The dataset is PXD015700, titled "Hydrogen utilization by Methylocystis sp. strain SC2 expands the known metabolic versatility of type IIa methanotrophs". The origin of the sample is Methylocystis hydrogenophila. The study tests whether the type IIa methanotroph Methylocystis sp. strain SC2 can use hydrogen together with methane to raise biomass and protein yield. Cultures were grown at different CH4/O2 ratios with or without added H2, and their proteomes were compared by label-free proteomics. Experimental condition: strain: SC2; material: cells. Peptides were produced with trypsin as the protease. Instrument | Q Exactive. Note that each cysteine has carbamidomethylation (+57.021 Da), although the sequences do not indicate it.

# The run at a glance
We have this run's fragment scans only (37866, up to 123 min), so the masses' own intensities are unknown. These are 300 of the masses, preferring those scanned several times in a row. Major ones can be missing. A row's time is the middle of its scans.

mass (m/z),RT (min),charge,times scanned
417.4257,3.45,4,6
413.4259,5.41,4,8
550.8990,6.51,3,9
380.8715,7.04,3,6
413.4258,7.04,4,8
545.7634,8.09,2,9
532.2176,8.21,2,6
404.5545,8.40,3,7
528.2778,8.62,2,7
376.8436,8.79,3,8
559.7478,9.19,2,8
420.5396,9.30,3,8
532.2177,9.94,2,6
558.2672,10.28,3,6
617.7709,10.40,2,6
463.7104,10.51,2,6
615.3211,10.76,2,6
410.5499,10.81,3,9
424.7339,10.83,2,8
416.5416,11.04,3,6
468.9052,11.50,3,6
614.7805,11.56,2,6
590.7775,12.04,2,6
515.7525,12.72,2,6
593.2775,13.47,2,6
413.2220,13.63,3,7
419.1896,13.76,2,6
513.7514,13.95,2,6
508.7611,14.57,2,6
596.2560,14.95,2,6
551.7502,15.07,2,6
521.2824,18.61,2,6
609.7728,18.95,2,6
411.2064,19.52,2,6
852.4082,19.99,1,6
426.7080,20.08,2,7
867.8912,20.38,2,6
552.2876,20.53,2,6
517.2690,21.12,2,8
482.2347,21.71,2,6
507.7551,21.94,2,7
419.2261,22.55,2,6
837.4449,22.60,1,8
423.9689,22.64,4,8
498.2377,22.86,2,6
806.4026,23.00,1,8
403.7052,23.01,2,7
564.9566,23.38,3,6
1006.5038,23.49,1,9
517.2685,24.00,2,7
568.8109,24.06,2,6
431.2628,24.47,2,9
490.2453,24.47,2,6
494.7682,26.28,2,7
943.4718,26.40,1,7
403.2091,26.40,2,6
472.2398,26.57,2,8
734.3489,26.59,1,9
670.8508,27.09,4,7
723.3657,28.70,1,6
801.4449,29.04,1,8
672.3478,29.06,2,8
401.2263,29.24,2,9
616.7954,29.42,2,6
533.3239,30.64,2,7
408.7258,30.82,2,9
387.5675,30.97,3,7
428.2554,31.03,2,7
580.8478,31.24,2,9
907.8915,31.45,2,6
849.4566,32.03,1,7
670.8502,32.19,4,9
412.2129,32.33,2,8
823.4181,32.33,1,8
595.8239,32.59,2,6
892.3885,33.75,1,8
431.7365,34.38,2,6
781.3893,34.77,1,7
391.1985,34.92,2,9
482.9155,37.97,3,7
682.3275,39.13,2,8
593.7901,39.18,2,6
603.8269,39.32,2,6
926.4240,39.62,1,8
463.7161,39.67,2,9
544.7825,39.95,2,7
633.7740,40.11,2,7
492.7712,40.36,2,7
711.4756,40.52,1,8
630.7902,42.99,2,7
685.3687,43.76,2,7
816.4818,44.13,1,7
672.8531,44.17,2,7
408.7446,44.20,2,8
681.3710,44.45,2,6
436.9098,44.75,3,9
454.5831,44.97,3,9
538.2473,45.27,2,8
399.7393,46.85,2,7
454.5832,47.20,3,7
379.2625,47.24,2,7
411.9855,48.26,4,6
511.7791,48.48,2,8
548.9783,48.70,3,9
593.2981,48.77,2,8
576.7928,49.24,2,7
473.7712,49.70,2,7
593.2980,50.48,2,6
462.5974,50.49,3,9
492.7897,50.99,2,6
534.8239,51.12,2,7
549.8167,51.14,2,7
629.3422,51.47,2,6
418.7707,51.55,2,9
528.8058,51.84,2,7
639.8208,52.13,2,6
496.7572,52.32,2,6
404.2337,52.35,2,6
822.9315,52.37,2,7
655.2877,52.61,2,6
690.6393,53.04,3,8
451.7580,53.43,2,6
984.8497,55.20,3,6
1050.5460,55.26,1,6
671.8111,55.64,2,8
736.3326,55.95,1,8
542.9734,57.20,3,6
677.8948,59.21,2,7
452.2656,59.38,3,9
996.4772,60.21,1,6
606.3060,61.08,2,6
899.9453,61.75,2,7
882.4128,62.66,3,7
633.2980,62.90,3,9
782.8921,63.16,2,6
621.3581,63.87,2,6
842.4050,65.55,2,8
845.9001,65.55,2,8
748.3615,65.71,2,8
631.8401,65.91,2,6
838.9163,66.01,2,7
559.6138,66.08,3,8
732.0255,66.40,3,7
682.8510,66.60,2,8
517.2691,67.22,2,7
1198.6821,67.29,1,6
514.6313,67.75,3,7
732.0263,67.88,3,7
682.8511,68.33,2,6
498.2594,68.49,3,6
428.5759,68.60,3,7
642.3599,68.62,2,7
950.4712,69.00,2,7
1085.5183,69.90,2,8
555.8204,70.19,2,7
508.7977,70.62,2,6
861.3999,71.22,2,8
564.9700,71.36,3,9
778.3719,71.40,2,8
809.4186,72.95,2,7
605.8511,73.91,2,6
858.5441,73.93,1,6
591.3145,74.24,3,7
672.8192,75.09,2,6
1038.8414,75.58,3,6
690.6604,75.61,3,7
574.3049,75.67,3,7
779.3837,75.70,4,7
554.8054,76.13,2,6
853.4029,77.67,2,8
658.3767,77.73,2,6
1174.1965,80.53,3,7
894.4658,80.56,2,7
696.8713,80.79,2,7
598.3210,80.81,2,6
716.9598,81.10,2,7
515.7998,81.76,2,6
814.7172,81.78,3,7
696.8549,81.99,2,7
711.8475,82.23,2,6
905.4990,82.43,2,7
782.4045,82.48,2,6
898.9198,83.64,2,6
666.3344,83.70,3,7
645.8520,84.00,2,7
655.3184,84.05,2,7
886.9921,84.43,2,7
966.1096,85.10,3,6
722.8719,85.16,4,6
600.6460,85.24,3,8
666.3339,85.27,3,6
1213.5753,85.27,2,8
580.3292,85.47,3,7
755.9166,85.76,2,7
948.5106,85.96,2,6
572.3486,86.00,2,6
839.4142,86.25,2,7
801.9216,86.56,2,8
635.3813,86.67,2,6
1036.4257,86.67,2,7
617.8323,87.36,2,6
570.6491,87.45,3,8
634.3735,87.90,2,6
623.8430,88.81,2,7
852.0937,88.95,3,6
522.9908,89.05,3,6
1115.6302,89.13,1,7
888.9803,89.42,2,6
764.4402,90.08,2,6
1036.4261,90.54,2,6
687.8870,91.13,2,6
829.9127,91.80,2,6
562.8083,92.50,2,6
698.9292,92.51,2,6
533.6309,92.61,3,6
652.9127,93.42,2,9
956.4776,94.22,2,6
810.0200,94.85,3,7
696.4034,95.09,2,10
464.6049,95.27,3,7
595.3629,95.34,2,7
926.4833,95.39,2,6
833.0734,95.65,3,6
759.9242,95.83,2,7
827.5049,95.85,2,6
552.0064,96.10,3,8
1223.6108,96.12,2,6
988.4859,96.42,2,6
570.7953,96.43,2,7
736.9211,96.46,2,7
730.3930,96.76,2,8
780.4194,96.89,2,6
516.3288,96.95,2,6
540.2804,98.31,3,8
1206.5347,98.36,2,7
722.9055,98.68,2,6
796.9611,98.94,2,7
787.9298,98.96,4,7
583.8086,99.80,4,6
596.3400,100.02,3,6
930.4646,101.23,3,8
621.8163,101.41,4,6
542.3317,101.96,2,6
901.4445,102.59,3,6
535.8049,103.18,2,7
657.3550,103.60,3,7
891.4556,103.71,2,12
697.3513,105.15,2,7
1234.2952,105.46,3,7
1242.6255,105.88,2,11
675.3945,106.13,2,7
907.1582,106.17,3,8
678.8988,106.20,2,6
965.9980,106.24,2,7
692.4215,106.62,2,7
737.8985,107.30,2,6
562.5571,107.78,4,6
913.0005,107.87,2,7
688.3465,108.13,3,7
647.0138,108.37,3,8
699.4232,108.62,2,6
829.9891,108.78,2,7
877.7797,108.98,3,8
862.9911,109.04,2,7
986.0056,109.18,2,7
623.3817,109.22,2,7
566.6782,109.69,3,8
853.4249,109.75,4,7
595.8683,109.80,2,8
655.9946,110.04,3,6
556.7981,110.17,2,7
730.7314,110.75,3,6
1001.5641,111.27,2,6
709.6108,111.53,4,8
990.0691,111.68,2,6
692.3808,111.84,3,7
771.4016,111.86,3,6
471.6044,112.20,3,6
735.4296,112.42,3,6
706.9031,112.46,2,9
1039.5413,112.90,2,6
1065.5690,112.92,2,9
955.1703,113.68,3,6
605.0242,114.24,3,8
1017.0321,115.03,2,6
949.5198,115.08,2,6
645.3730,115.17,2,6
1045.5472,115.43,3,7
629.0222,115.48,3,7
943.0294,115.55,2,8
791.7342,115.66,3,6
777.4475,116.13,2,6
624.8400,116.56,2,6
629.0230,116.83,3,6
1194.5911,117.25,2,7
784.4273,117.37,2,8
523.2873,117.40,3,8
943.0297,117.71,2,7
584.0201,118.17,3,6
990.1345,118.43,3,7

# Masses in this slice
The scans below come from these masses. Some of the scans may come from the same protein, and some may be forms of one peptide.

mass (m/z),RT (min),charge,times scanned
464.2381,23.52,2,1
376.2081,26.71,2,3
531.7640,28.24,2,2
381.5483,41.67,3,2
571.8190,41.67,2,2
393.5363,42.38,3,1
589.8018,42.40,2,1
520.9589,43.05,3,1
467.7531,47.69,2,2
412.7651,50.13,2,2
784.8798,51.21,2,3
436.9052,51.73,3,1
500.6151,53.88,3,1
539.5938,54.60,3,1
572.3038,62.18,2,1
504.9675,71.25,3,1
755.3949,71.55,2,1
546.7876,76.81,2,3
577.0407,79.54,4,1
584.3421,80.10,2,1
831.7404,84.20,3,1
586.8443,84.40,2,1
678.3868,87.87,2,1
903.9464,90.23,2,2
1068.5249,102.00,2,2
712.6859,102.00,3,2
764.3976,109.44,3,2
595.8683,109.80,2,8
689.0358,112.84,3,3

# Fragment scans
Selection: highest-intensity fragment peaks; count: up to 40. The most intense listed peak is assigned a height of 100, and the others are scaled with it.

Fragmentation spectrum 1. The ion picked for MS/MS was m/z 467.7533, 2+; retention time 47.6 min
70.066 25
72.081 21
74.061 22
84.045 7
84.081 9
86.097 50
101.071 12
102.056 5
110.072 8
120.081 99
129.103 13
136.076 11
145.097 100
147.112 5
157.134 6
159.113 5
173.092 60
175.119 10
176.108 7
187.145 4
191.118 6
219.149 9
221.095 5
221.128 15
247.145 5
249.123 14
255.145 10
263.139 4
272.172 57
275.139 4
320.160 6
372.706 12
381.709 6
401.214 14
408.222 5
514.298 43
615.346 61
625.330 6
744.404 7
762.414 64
Peak labels:
  145.10 a2
  120.08 F immonium
  762.41 y6
  615.35 y5
  173.09 b2
  272.17 y2
  86.10 L/I immonium
  514.30 y4
  70.07 P immonium
  74.06 a1
  221.13 int FT-28
  401.21 y3
  249.12 int FT
  372.71 y6-18(2+)
  175.12 y1
  255.15 y2-17
  84.05 E-18 immonium
  744.40 y6-18
  320.16 b3
  381.71 y6(2+)
  408.22 y7-18(2+)
  102.06 E immonium
Peptide call: TAFTIEPR
Confidence in the match: very high

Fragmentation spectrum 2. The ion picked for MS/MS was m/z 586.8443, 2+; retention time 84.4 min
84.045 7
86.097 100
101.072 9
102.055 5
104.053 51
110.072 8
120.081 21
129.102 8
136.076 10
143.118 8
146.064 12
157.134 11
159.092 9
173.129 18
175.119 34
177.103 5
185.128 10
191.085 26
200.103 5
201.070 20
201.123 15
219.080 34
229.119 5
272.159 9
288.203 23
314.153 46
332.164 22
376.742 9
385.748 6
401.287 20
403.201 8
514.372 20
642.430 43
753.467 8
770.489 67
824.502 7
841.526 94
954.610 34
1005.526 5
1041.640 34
Peak labels:
  86.10 L/I immonium
  841.53 y7
  770.49 y6
  104.05 M immonium
  314.15 b3-18
  642.43 y5
  954.61 y8
  219.08 b2
  1041.64 y9
  175.12 y1
  191.09 a2
  288.20 y2
  332.16 b3
  401.29 y3
  201.07 b2-18
  514.37 y4
  173.13 int SL-28
  201.12 int SL
  157.13 int LA-28
  185.13 int LA
  272.16 int SLA
  101.07 Q immonium
  753.47 y6-17
  403.20 b4
  84.05 Q-17 immonium
  824.50 y7-17
  385.75 y6(2+)
  200.10 int AQ
Peptide call: MSLAQQLLLR
Confidence in the match: very high

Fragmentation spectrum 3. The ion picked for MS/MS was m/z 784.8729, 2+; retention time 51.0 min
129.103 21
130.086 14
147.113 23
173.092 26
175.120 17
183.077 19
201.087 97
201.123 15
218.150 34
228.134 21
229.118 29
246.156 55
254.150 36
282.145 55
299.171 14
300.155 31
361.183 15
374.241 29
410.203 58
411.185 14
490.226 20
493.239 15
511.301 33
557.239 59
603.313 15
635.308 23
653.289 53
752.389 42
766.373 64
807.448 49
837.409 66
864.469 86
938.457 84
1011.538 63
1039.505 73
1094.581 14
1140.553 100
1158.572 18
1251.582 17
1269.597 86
Peak labels:
  1140.55 y10
  201.09 b2
  1269.60 y11
  938.46 y8
  1039.51 y9
  837.41 y7
  766.37 y6
  410.20 y7-18(2+)
  282.15 b3-18
  246.16 y2
  653.29 y5
  300.16 b3
  229.12 int VE
  173.09 a2
  635.31 y11(2+)
  490.23 y4
  183.08 b2-18
  175.12 y1
  1251.58 y11-18
  201.12 int VE-28
  361.18 y3
  411.19 b4-18
Peptide call: EAVETTTALYEDAR
Confidence in the match: very high

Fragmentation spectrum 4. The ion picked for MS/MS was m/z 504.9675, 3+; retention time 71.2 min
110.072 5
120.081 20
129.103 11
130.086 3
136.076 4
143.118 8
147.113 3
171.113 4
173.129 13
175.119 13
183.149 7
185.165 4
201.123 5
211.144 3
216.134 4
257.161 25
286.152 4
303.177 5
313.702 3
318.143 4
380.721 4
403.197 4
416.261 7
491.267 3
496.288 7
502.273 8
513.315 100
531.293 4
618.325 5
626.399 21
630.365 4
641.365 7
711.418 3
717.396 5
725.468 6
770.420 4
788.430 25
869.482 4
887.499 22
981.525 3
Peak labels:
  513.32 y4
  788.43 b8
  257.16 y4(2+)
  887.50 b9
  626.40 y5
  120.08 F immonium
  173.13 int LS-28
  175.12 y1
  143.12 a2
  416.26 y3
  183.15 int LP-28
  641.37 b7
  496.29 y4-17
  725.47 y6
  303.18 y2
  201.12 int LS
  171.11 b2
  770.42 b8-18
  403.20 int PTGF
  869.48 b9-18
  286.15 y2-17
  216.13 int SK
  313.70 y5(2+)
  211.14 int LP
Peptide call: GLSKPTGFVLPIQR
Confidence in the match: very high

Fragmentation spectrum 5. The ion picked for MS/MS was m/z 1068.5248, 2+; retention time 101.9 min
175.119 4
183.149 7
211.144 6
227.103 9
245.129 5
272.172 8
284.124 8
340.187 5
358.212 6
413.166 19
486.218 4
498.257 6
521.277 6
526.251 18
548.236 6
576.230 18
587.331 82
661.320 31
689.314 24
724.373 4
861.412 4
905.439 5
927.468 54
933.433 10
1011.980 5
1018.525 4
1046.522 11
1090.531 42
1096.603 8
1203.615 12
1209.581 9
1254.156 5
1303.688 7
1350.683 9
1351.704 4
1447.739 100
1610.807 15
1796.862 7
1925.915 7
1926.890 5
Peak labels:
  1447.74 y12
  587.33 y5
  927.47 y8
  1090.53 y9
  661.32 a6
  689.31 b6
  413.17 int PEGE
  526.25 b5
  576.23 int PEGEY
  1610.81 y13
  1203.62 y10
  1046.52 b9
  933.43 b8
  1350.68 y11
  227.10 int PE
  1209.58 b10
  272.17 y2
  284.12 int PEG
  183.15 a2
  1925.92 y16
  1796.86 y15
  211.14 b2
  498.26 a5
  521.28 int YPFI
  358.21 int PFI
  245.13 int PF
  1011.98 y17(2+)
  340.19 b3
  905.44 a8
  1018.53 a9
  724.37 y12(2+)
  175.12 y1
  861.41 y14-18(2+)
Peptide call: LPEGEYPFIYPQDPFAPR
Confidence in the match: very high

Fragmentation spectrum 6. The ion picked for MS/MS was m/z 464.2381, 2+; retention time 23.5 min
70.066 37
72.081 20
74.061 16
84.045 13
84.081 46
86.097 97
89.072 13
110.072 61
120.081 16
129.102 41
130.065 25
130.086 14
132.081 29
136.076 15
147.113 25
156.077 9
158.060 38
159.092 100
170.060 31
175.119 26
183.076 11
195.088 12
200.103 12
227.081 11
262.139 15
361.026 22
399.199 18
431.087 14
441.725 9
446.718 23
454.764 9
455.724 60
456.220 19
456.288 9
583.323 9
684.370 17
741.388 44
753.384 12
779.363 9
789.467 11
Peak labels:
  159.09 W immonium
  86.10 L/I immonium
  110.07 H immonium
  455.72 precursor-17(2+)
  84.08 K-17 immonium
  741.39 y7
  129.10 y1-18
  147.11 y1
  399.20 y3
  684.37 y6
  74.06 T immonium
  262.14 y2
  130.09 y1-17
  583.32 y5
Peptide call: WGTALHDK
Confidence in the match: very high

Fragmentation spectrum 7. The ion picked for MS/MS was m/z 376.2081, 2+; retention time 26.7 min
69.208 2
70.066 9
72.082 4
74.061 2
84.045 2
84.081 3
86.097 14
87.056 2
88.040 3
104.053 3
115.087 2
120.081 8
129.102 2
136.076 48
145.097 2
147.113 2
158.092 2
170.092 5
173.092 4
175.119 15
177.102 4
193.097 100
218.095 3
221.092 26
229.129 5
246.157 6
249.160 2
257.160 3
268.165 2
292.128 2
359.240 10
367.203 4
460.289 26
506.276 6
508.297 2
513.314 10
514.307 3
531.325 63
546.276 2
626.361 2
Peak labels:
  193.10 a2
  531.33 y5
  136.08 Y immonium
  221.09 b2
  460.29 y4
  175.12 y1
  86.10 L/I immonium
  513.31 y5-18
  359.24 y3
  246.16 y2
  229.13 y2-17
  173.09 int AT
  367.20 precursor-18(2+)
  257.16 y5-18(2+)
  292.13 b3
  158.09 y1-17
  145.10 int AT-28
  74.06 T immonium
Peptide call: GYATLAR
Confidence in the match: high

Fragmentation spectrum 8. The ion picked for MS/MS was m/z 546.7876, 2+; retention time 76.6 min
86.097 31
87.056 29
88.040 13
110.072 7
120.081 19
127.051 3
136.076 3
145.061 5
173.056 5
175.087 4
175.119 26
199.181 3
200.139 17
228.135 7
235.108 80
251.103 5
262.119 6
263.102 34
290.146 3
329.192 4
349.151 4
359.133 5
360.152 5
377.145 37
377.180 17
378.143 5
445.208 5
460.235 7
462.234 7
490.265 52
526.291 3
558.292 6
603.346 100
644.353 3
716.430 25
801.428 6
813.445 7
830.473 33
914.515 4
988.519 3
Peak labels:
  603.35 y5
  235.11 a2
  490.27 y4
  377.15 b3
  263.10 b2
  830.47 y7
  86.10 L/I immonium
  87.06 N immonium
  175.12 y1
  716.43 y6
  120.08 F immonium
  377.18 y3
  200.14 int NI-28
  88.04 a1
  228.14 int NI
  813.45 y7-17
  262.12 int FN
  360.15 y3-17
  359.13 b3-18
  349.15 a3
  290.15 y2
Peptide call: DFNILLSDR
Confidence in the match: very high

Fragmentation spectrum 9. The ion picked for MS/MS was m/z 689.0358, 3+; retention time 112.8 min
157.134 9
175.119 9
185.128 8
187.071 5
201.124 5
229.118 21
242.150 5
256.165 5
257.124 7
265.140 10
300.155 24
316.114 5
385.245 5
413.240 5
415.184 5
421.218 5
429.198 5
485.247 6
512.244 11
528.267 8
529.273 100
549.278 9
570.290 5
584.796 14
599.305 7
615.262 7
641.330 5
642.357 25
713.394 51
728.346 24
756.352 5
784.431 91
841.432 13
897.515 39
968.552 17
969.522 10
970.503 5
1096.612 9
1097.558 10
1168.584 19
Peak labels: no ion series assigned
Peptide call: unknown

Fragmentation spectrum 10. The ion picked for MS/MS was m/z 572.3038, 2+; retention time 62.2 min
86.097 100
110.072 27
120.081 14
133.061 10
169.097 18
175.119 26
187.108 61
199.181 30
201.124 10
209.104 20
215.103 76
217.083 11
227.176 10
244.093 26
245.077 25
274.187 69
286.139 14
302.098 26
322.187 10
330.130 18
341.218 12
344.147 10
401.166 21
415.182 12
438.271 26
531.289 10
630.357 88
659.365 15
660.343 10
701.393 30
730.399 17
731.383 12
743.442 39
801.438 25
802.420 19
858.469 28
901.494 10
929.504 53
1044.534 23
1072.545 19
Peak labels:
  86.10 L/I immonium
  630.36 y6
  215.10 b2
  274.19 y2
  187.11 a2
  929.50 y9
  743.44 y7
  858.47 y8
  175.12 y1
  302.10 int DAD
  1044.53 y10
  401.17 b4
  286.14 b3
  415.18 int DADL
Peptide call: VDADLGALDVR
Confidence in the match: very high

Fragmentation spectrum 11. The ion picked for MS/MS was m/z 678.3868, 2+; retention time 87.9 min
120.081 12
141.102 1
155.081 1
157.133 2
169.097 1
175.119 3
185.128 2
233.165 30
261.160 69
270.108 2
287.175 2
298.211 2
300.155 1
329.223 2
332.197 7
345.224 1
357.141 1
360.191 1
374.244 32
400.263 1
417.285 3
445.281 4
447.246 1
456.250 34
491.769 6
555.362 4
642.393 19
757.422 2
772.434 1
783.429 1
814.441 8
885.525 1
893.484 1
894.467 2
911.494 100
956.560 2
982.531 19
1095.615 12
Peak labels:
  911.49 y9
  261.16 b2
  456.25 y9(2+)
  374.24 b3
  233.17 a2
  982.53 y10
  642.39 y6
  120.08 F immonium
  1095.62 y11
  814.44 y8
  332.20 int FLA
  491.77 y10(2+)
  445.28 b4
  555.36 y5
  175.12 y1
  417.29 a4
  185.13 int LA
  757.42 y7
  894.47 y9-17
  157.13 int LA-28
  270.11 int PGD
  357.14 int PGDS
  345.22 y3
  447.25 y9-18(2+)
  893.48 y9-18
  169.10 int AP
  155.08 int PG
  141.10 int AP-28
Peptide call: LFLAPGDSPIGLR
Confidence in the match: very high

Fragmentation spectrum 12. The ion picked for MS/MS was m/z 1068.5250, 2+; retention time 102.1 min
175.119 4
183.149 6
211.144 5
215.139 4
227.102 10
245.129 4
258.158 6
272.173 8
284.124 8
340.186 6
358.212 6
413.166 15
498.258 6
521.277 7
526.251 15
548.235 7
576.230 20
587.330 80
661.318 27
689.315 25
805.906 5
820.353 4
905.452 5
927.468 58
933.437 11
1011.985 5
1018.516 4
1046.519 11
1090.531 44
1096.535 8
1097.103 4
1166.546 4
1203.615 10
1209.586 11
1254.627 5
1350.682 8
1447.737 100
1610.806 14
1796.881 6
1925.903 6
Same precursor as scan 5 and at about the same time. Recurring here: that scan's y8, y9, y10, y11, y12, y13, y16 and y17(2+).
Peak labels:
  1447.74 y12
  587.33 y5
  927.47 y8
  1090.53 y9
  661.32 a6
  689.32 b6
  576.23 int PEGEY
  526.25 b5
  413.17 int PEGE
  1610.81 y13
  1046.52 b9
  1209.59 b10
  933.44 b8
  1203.62 y10
  227.10 int PE
  1350.68 y11
  284.12 int PEG
  272.17 y2
  521.28 int YPFI
  183.15 a2
  498.26 a5
  358.21 int PFI
  340.19 b3
  1925.90 y16
  1011.99 y17(2+)
  805.91 y13(2+)
  211.14 b2
  245.13 int PF
  175.12 y1
Peptide call: LPEGEYPFIYPQDPFAPR
Confidence in the match: very high

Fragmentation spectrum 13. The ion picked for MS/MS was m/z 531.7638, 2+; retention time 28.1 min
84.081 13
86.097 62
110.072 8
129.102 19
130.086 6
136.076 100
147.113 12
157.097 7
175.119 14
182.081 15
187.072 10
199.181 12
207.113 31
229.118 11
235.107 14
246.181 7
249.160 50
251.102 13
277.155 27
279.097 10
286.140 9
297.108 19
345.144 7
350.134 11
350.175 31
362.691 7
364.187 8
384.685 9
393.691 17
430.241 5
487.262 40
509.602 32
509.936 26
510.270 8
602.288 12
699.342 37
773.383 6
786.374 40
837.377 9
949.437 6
Peak labels:
  136.08 Y immonium
  86.10 L/I immonium
  249.16 a2
  487.26 y5
  786.37 y8
  699.34 y7
  350.18 y7(2+)
  277.16 b2
  393.69 y8(2+)
  175.12 y1
  251.10 int YS
  602.29 y6
  384.69 y8-18(2+)
  364.19 b3
  949.44 y9
  430.24 y4
Peptide call: LYSPDGPTGR
Confidence in the match: very high

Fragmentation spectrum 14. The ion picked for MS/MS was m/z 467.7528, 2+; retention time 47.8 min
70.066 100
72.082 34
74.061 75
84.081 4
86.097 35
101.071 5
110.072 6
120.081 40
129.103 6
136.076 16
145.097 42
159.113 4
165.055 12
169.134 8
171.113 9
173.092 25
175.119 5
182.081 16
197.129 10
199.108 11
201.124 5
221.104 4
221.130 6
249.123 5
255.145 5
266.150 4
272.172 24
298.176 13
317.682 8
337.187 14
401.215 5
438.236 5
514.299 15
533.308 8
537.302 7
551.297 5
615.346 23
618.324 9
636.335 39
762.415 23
Same precursor as scan 1 and at about the same time. Shared peaks include that scan's b2, y1, y2, y3, y4, y5 and y6.
Peak labels:
  70.07 P immonium
  74.06 a1
  145.10 a2
  120.08 F immonium
  86.10 L/I immonium
  173.09 b2
  272.17 y2
  762.42 y6
  615.35 y5
  514.30 y4
  221.13 int FT-28
  401.22 y3
  249.12 int FT
  255.15 y2-17
  175.12 y1
Peptide call: TAFTIEPR
Confidence in the match: very high

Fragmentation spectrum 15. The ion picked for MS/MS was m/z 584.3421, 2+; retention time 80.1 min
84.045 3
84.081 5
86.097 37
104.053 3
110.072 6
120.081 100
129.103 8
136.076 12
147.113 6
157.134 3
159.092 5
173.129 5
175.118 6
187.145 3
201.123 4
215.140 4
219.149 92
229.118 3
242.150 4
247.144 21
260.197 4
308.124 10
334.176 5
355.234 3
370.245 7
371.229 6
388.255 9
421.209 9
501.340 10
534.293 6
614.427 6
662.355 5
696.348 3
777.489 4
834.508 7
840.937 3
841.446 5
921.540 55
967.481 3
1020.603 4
Peak labels:
  120.08 F immonium
  219.15 a2
  921.54 y8
  86.10 L/I immonium
  247.14 b2
  136.08 Y immonium
  308.12 int SGY
  501.34 y4
  421.21 int SGYL
  388.26 y3
  129.10 y1-18
  370.25 y3-18
  834.51 y7
  614.43 y5
  147.11 y1
  371.23 y3-17
  84.08 K-17 immonium
  334.18 b3
  777.49 y6
  242.15 int IQ
  260.20 y2
  1020.60 y9
  355.23 int LIQ
  84.05 Q-17 immonium
Peptide call: FVSGYLIQLK
Confidence in the match: very high

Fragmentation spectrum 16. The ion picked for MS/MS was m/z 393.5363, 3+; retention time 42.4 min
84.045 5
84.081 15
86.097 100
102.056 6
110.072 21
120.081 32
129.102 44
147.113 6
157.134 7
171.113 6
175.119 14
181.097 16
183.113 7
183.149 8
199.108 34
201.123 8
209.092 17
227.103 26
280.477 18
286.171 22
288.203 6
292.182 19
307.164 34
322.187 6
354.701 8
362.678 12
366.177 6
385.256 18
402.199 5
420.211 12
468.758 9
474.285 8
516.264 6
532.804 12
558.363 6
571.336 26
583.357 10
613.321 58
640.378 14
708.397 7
Peak labels:
  86.10 L/I immonium
  613.32 y5
  307.16 y5(2+)
  199.11 a2
  120.08 F immonium
  227.10 b2
  110.07 H immonium
  280.48 y7(3+)
  209.09 b2-18
  175.12 y1
  420.21 y7(2+)
  362.68 y6-18(2+)
  322.19 y2
  102.06 a1
  516.26 y4
  84.05 E-18 immonium
Peptide call: EPLPEPGHFR
Confidence in the match: very high

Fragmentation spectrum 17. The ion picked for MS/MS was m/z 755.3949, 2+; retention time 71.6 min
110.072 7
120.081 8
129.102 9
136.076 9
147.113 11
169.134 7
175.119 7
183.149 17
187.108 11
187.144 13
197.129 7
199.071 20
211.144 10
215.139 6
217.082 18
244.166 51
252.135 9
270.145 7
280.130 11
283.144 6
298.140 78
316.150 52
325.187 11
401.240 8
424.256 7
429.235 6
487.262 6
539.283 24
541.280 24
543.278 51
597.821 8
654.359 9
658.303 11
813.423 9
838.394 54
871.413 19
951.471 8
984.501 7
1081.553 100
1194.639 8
Peak labels:
  1081.55 y10
  298.14 b3-18
  316.15 b3
  543.28 y5
  244.17 y2
  539.28 int PINVD
  541.28 y10(2+)
  199.07 b2-18
  871.41 y8
  217.08 b2
  183.15 int LP-28
  325.19 int PIN
  187.11 int SV
  147.11 y1
  658.30 y6
  211.14 int LP
  129.10 y1-18
  401.24 a4
  1194.64 y11
  597.82 y11(2+)
  424.26 int PINV
  984.50 y9
  429.24 b4
Peptide call: ESVLPINVDP[Oxidation]ADPK
Confidence in the match: moderate

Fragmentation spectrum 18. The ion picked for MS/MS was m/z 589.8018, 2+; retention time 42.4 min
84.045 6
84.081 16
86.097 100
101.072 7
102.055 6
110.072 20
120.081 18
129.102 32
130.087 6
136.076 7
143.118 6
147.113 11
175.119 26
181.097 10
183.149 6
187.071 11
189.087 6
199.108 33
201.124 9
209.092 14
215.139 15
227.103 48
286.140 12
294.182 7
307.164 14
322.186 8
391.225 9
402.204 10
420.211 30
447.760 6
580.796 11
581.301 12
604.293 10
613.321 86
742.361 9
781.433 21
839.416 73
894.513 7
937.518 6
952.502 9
The same neutral mass as scan 16, in a different charge state and at about the same time. Shared peaks include that scan's b2, y1, y2, y5, y5(2+) and y7(2+).
Peak labels:
  86.10 L/I immonium
  613.32 y5
  839.42 y7
  227.10 b2
  199.11 a2
  420.21 y7(2+)
  175.12 y1
  110.07 H immonium
  120.08 F immonium
  209.09 b2-18
  307.16 y5(2+)
  581.30 precursor-18(2+)+i
  580.80 precursor-18(2+)
  742.36 y6
  952.50 y8
  322.19 y2
  102.06 a1
  84.05 E-18 immonium
Peptide call: EPLPEPGHFR
Confidence in the match: very high

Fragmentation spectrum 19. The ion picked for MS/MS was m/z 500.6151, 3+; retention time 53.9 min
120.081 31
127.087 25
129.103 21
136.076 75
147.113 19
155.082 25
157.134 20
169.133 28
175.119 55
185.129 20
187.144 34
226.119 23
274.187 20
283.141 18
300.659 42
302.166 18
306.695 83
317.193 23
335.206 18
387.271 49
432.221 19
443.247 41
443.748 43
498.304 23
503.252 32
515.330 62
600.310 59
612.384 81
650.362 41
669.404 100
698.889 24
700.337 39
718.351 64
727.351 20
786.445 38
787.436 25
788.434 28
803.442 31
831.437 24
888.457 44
Peak labels:
  669.40 y6
  306.70 y5(2+)
  612.38 y5
  136.08 Y immonium
  718.35 b6
  515.33 y4
  175.12 y1
  387.27 y3
  888.46 b8
  700.34 b6-18
  803.44 a7
  127.09 int GP-28
  155.08 int GP
  831.44 b7
  226.12 int PQ
  498.30 y4-17
  157.13 int AL-28
  274.19 y2
  185.13 int AL
  283.14 int GPQ
  335.21 y6(2+)
Peptide call: YDRP[Oxidation]VALGPQIVR
Confidence in the match: moderate

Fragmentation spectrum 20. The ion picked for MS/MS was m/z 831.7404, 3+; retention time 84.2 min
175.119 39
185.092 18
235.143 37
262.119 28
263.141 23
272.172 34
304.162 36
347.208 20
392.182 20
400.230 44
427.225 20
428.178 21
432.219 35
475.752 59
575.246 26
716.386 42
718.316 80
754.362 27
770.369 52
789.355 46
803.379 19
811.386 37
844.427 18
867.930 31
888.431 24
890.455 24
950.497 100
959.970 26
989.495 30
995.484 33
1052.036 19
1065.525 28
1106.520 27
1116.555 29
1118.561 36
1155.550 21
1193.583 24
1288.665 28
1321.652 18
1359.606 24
Peak labels:
  950.50 y8
  475.75 y8(2+)
  770.37 y19(3+)
  716.39 y6
  175.12 y1
  811.39 y13(2+)
  867.93 y14(2+)
  1065.53 y9
  1106.52 y18(2+)
  754.36 y12(2+)
  575.25 int PSENF
  1193.58 y10
  1155.55 b10-17
  428.18 int PSEN
  427.23 y7(2+)
  1321.65 y11
Peptide call: IAPSENFINWQQDPHGNWLAR
Confidence in the match: very high

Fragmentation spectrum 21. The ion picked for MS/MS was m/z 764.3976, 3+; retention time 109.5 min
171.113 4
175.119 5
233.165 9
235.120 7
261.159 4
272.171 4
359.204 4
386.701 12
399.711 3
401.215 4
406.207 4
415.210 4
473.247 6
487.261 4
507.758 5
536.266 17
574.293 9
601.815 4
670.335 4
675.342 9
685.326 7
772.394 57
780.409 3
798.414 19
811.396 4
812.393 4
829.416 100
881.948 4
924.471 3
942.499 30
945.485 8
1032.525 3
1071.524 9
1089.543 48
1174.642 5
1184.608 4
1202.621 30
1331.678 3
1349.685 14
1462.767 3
Peak labels:
  829.42 y8
  772.39 y7
  1089.54 b10
  1202.62 b11
  942.50 y9
  798.41 b7
  536.27 b10-18(2+)
  1349.69 b12
  386.70 y7(2+)
  574.29 y5
  675.34 y6
  233.17 int LF-28
  1071.52 b10-18
  945.49 b8
  685.33 b6
  235.12 b2
  473.25 b8(2+)
  507.76 b9-18(2+)
  175.12 y1
  1184.61 b11-18
  812.39 y8-17
  261.16 int LF
  359.20 y3
  811.40 y8-18
  272.17 y2
  406.21 y8-18(2+)
  415.21 y8(2+)
  601.82 b11(2+)
  171.11 int GL
  487.26 y4
  1331.68 b12-18
  1462.77 b13
  399.71 b7(2+)
  780.41 b7-18
  1032.53 b9
Peptide call: HPSLSYLFSGLFIGPTSQSPR
Confidence in the match: very high

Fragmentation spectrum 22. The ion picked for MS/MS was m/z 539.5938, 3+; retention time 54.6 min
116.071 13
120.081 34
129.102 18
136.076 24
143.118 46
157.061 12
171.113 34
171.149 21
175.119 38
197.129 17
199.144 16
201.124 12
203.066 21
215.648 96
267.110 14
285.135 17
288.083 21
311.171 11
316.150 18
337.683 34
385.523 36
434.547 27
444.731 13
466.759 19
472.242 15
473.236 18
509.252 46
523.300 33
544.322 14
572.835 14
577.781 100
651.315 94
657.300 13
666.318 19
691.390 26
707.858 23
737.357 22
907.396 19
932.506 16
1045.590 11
Peak labels:
  577.78 y9(2+)
  215.65 y3(2+)
  651.32 y10(2+)
  509.25 y8(2+)
  175.12 y1
  120.08 F immonium
  337.68 y5(2+)
  434.55 y10(3+)
  707.86 y11(2+)
  203.07 b2
  316.15 b3
  285.14 int FH
  472.24 y11(3+)
  267.11 int HE
  444.73 y7(2+)
Peptide call: SDIFHEVDEDVRR
Confidence in the match: very high

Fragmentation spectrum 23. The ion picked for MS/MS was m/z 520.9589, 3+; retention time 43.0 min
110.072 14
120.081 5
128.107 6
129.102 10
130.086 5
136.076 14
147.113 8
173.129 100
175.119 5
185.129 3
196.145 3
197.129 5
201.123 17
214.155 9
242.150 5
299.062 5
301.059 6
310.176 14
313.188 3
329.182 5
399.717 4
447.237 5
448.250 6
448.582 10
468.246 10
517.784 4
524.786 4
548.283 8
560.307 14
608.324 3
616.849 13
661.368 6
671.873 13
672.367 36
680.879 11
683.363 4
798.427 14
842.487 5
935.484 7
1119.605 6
Peak labels:
  173.13 a2
  672.37 y11-17(2+)
  201.12 b2
  798.43 y6
  136.08 Y immonium
  310.18 y2
  560.31 y9(2+)
  110.07 H immonium
  671.87 y11-18(2+)
  616.85 y10(2+)
  680.88 y11(2+)
  129.10 y1-18
  468.25 y7(2+)
  214.16 int IQ-28
  147.11 y1
  548.28 y4
  935.48 y7
  661.37 y5
  1119.61 y9
  329.18 b3
  242.15 int IQ
  447.24 y3
  130.09 y1-17
  524.79 y8(2+)
  399.72 y6(2+)
  313.19 int QIA
  185.13 int IA
Peptide call: SIQIALHHITHYK
Confidence in the match: very high

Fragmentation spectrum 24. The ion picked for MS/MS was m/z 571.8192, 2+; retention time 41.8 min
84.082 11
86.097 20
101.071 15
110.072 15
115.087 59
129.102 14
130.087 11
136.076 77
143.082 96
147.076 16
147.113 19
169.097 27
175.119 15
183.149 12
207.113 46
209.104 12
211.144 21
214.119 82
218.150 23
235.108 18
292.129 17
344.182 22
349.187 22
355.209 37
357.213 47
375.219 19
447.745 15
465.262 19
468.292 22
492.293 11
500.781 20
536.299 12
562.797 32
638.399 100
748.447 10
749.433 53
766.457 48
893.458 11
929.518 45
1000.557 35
Peak labels:
  638.40 y6
  143.08 b2
  214.12 b3
  136.08 Y immonium
  115.09 a2
  749.43 y7-17
  766.46 y7
  207.11 int AY-28
  929.52 y8
  355.21 y3
  1000.56 y9
  218.15 y2
  468.29 y4
  500.78 y9(2+)
  86.10 L/I immonium
  147.11 y1
  375.22 y7-17(2+)
  465.26 y8(2+)
  235.11 int AY
  292.13 int YQ
  110.07 H immonium
  101.07 Q immonium
  129.10 y1-18
  209.10 int HA
  536.30 y10(2+)
  84.08 K-17 immonium
  130.09 y1-17
Peptide call: AAAYQGLLHAK
Confidence in the match: very high

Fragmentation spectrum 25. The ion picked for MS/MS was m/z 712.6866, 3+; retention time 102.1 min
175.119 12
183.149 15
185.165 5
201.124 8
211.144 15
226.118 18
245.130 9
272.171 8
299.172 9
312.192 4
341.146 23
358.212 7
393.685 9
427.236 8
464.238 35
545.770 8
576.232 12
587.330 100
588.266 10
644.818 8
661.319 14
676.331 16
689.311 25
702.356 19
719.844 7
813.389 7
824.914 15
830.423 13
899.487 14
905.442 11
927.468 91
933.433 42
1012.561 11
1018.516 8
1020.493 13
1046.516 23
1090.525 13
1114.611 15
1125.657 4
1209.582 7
The same neutral mass as scan 12, in a different charge state and at about the same time. Recurring here: scan 12's b8, b9, b10, y1, y2, y5, y8 and y9.
Peak labels:
  587.33 y5
  927.47 y8
  933.43 b8
  464.24 y8(2+)
  689.31 b6
  341.15 int PQD
  1046.52 b9
  702.36 y6
  226.12 int PQ
  211.14 b2
  183.15 a2
  661.32 a6
  1090.53 y9
  830.42 y7
  175.12 y1
  576.23 int PEGEY
  905.44 a8
  245.13 int PF
  272.17 y2
  545.77 y9(2+)
  1018.52 a9
  1209.58 b10
  813.39 y7-17
  358.21 int PFI
  312.19 a3
Peptide call: LPEGEYPFIYPQDPFAPR
Confidence in the match: very high

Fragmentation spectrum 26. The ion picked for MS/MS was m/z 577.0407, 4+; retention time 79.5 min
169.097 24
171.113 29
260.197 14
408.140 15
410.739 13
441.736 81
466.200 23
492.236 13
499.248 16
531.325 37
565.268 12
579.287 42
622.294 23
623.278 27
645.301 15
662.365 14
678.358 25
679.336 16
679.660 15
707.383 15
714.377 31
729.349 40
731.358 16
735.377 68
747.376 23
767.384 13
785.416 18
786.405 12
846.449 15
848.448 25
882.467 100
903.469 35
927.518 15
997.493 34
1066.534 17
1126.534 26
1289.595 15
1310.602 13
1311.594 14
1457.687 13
Peak labels: no ion series assigned
Peptide call: unknown

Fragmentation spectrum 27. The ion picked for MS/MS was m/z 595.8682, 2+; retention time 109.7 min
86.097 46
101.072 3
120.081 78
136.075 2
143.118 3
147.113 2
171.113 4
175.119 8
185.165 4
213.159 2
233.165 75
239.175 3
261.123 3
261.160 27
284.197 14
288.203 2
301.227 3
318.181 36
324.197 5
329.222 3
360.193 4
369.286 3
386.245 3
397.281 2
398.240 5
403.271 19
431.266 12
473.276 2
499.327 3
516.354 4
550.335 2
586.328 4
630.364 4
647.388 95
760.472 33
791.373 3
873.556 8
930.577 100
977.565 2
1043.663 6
Peak labels:
  930.58 y8
  647.39 y5
  120.08 F immonium
  233.17 a2
  86.10 L/I immonium
  318.18 b3
  760.47 y6
  261.16 b2
  403.27 a4
  284.20 int LGL
  431.27 b4
  175.12 y1
  873.56 y7
  1043.66 y9
  324.20 y5(2+)
  185.17 int VI-28
  630.36 y5-17
  171.11 int LG
  360.19 int PYV
  143.12 int LG-28
  261.12 int PY
  213.16 int VI
  288.20 y2
  473.28 int LPYV
  397.28 int LGLL
  550.34 y4
  136.08 Y immonium
Peptide call: FLGLLPYVIR
Confidence in the match: very high

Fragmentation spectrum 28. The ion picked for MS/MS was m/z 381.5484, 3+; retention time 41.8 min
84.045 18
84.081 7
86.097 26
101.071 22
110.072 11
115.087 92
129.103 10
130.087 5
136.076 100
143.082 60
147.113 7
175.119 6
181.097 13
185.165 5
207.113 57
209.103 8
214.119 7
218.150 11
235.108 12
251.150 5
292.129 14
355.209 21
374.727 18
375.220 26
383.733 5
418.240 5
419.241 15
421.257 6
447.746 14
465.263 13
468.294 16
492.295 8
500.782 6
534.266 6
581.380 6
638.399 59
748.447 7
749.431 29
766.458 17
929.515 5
The same neutral mass as scan 24, in a different charge state and at about the same time. The peaks in common include scan 24's y2, y3, y4, y6, y7, y8, y8(2+) and y9(2+).
Peak labels:
  136.08 Y immonium
  115.09 a2
  143.08 b2
  638.40 y6
  207.11 int AY-28
  749.43 y7-17
  375.22 y7-17(2+)
  86.10 L/I immonium
  101.07 Q immonium
  355.21 y3
  84.05 Q-17 immonium
  766.46 y7
  468.29 y4
  292.13 int YQ
  465.26 y8(2+)
  235.11 int AY
  110.07 H immonium
  218.15 y2
  129.10 y1-18
  209.10 int HA
  214.12 b3
  147.11 y1
  84.08 K-17 immonium
  500.78 y9(2+)
  421.26 int GLLH
  581.38 y5
  929.52 y8
  383.73 y7(2+)
  130.09 y1-17
  251.15 int LH
Peptide call: AAAYQGLLHAK
Confidence in the match: very high

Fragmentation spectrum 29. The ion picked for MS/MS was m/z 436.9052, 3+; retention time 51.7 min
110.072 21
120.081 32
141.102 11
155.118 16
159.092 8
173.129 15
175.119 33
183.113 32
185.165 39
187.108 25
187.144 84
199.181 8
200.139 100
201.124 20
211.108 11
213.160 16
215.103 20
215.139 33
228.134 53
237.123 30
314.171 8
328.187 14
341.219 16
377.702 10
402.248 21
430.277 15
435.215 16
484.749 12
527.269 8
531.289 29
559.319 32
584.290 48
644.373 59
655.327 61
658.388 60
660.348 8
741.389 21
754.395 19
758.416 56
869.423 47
Peak labels: no ion series assigned
Peptide call: no confident match

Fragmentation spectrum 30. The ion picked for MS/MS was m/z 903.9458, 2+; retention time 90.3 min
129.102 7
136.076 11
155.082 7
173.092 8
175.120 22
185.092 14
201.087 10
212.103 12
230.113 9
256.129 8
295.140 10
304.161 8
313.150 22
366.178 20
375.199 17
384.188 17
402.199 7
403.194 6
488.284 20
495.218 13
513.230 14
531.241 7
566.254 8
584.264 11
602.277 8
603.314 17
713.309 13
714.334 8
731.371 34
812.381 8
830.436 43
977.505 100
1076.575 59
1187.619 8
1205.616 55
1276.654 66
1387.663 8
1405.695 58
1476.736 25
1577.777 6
Peak labels:
  977.51 y8
  1276.65 y11
  1076.58 y9
  1405.70 y12
  1205.62 y10
  830.44 y7
  731.37 y6
  1476.74 y13
  313.15 b4-18
  175.12 y1
  488.28 y4
  603.31 y5
  375.20 y3
  384.19 b5-18
  513.23 b6-18
  713.31 b8-18
  212.10 b3-18
  584.26 b7-18
  201.09 int AE
  230.11 b3
  602.28 b7
  304.16 y2
  173.09 int AT
  812.38 b9-18
  155.08 int AT-18
  402.20 b5
  531.24 b6
  1577.78 y14
Peptide call: GATTAEAEVFVQDLAER
Confidence in the match: very high

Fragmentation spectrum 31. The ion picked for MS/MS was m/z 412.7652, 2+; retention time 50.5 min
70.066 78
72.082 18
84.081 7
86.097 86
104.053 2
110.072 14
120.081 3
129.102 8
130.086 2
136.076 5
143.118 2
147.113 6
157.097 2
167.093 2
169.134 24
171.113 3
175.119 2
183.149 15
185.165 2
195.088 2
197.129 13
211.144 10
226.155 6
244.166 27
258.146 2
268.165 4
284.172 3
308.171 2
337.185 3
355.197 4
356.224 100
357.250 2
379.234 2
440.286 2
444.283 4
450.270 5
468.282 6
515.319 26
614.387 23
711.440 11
Peak labels:
  356.22 y7(2+)
  86.10 L/I immonium
  70.07 P immonium
  244.17 y2
  515.32 y5
  169.13 int PV-28
  614.39 y6
  72.08 V immonium
  183.15 a2
  197.13 int PV
  711.44 y7
  211.14 b2
  129.10 y1-18
  84.08 K-17 immonium
  147.11 y1
  226.16 y2-18
  468.28 b5
  450.27 b5-18
  268.17 int PVA
  444.28 y4
  355.20 int PVAS
  171.11 int VA
  143.12 int VA-28
  440.29 a5
  357.25 y3
  258.15 int VAS
  130.09 y1-17
Peptide call: LPVASLPK
Confidence in the match: very high

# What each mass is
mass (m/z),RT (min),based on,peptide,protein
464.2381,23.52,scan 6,WGTALHDK,Transglutaminase family protein (A0A3G8M7D0)
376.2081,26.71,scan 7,GYATLAR,Ancillary SecYEG translocon subunit/Cell division coordinator CpoB TPR domain-containing protein (A0A3G8M4Q7)
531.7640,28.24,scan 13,LYSPDGPTGR,Transglutaminase family protein (A0A3G8M7D0)
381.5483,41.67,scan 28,AAAYQGLLHAK,Ancillary SecYEG translocon subunit/Cell division coordinator CpoB TPR domain-containing protein (A0A3G8M4Q7)
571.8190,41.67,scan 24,AAAYQGLLHAK,Ancillary SecYEG translocon subunit/Cell division coordinator CpoB TPR domain-containing protein (A0A3G8M4Q7)
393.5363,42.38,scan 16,EPLPEPGHFR,Transglutaminase family protein (A0A3G8M7D0)
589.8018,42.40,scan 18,EPLPEPGHFR,Transglutaminase family protein (A0A3G8M7D0)
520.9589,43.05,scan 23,SIQIALHHITHYK,Transglutaminase family protein (A0A3G8M7D0)
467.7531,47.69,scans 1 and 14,TAFTIEPR,Transglutaminase family protein (A0A3G8M7D0)
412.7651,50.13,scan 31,LPVASLPK,Transglutaminase family protein (A0A3G8M7D0)
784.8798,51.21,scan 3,EAVETTTALYEDAR,Transglutaminase family protein (A0A3G8M7D0)
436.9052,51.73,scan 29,unassigned,-
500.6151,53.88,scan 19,YDRP[Oxidation]VALGPQIVR (uncertain),"a variant or close relative of Transglutaminase family protein (A0A3G8M7D0), if the peptide is right"
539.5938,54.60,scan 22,SDIFHEVDEDVRR,Ancillary SecYEG translocon subunit/Cell division coordinator CpoB TPR domain-containing protein (A0A3G8M4Q7)
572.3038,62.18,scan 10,VDADLGALDVR,Transglutaminase family protein (A0A3G8M7D0)
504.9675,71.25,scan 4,GLSKPTGFVLPIQR,Transglutaminase family protein (A0A3G8M7D0)
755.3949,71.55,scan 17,ESVLPINVDP[Oxidation]ADPK (uncertain),"Transglutaminase family protein (A0A3G8M7D0), if the peptide is right"
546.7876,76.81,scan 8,DFNILLSDR,Ancillary SecYEG translocon subunit/Cell division coordinator CpoB TPR domain-containing protein (A0A3G8M4Q7)
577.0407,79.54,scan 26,unassigned,-
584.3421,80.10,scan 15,FVSGYLIQLK,Transglutaminase family protein (A0A3G8M7D0)
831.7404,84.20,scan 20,IAPSENFINWQQDPHGNWLAR,Transglutaminase family protein (A0A3G8M7D0)
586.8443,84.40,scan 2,MSLAQQLLLR,Transglutaminase family protein (A0A3G8M7D0)
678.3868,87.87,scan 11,LFLAPGDSPIGLR,Transglutaminase family protein (A0A3G8M7D0)
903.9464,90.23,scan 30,GATTAEAEVFVQDLAER,Transglutaminase family protein (A0A3G8M7D0)
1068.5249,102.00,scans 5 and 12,LPEGEYPFIYPQDPFAPR,Transglutaminase family protein (A0A3G8M7D0)
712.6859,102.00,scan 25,LPEGEYPFIYPQDPFAPR,Transglutaminase family protein (A0A3G8M7D0)
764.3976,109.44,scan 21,HPSLSYLFSGLFIGPTSQSPR,Transglutaminase family protein (A0A3G8M7D0)
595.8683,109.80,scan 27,FLGLLPYVIR,rpsR
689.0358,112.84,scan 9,unassigned,-

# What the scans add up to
- Scans 1, 2, 3, 4, 5, 6, 10, 11, 12, 13, 14, 15, 16, 18, 20, 21, 23, 25, 30 and 31: 16 peptides of Transglutaminase family protein (EHO51_10290, A0A3G8M7D0, Methylocystis rosea). These scans cover residues 2-14, 45-65, 200-209, 316-326, 420-436, 488-501, 524-572, 601-608, 680-693, 746-766, 823-832, 849-858 and 876-883 of its 1102 residues. Scans 17 and 19 may belong here too.
- Scans 7, 8, 22, 24 and 28: 4 peptides of Ancillary SecYEG translocon subunit/Cell division coordinator CpoB TPR domain-containing protein (EHO51_08155, A0A3G8M4Q7, Methylocystis rosea). These scans cover residues 2-14, 89-95, 184-192 and 202-212 of its 261 residues.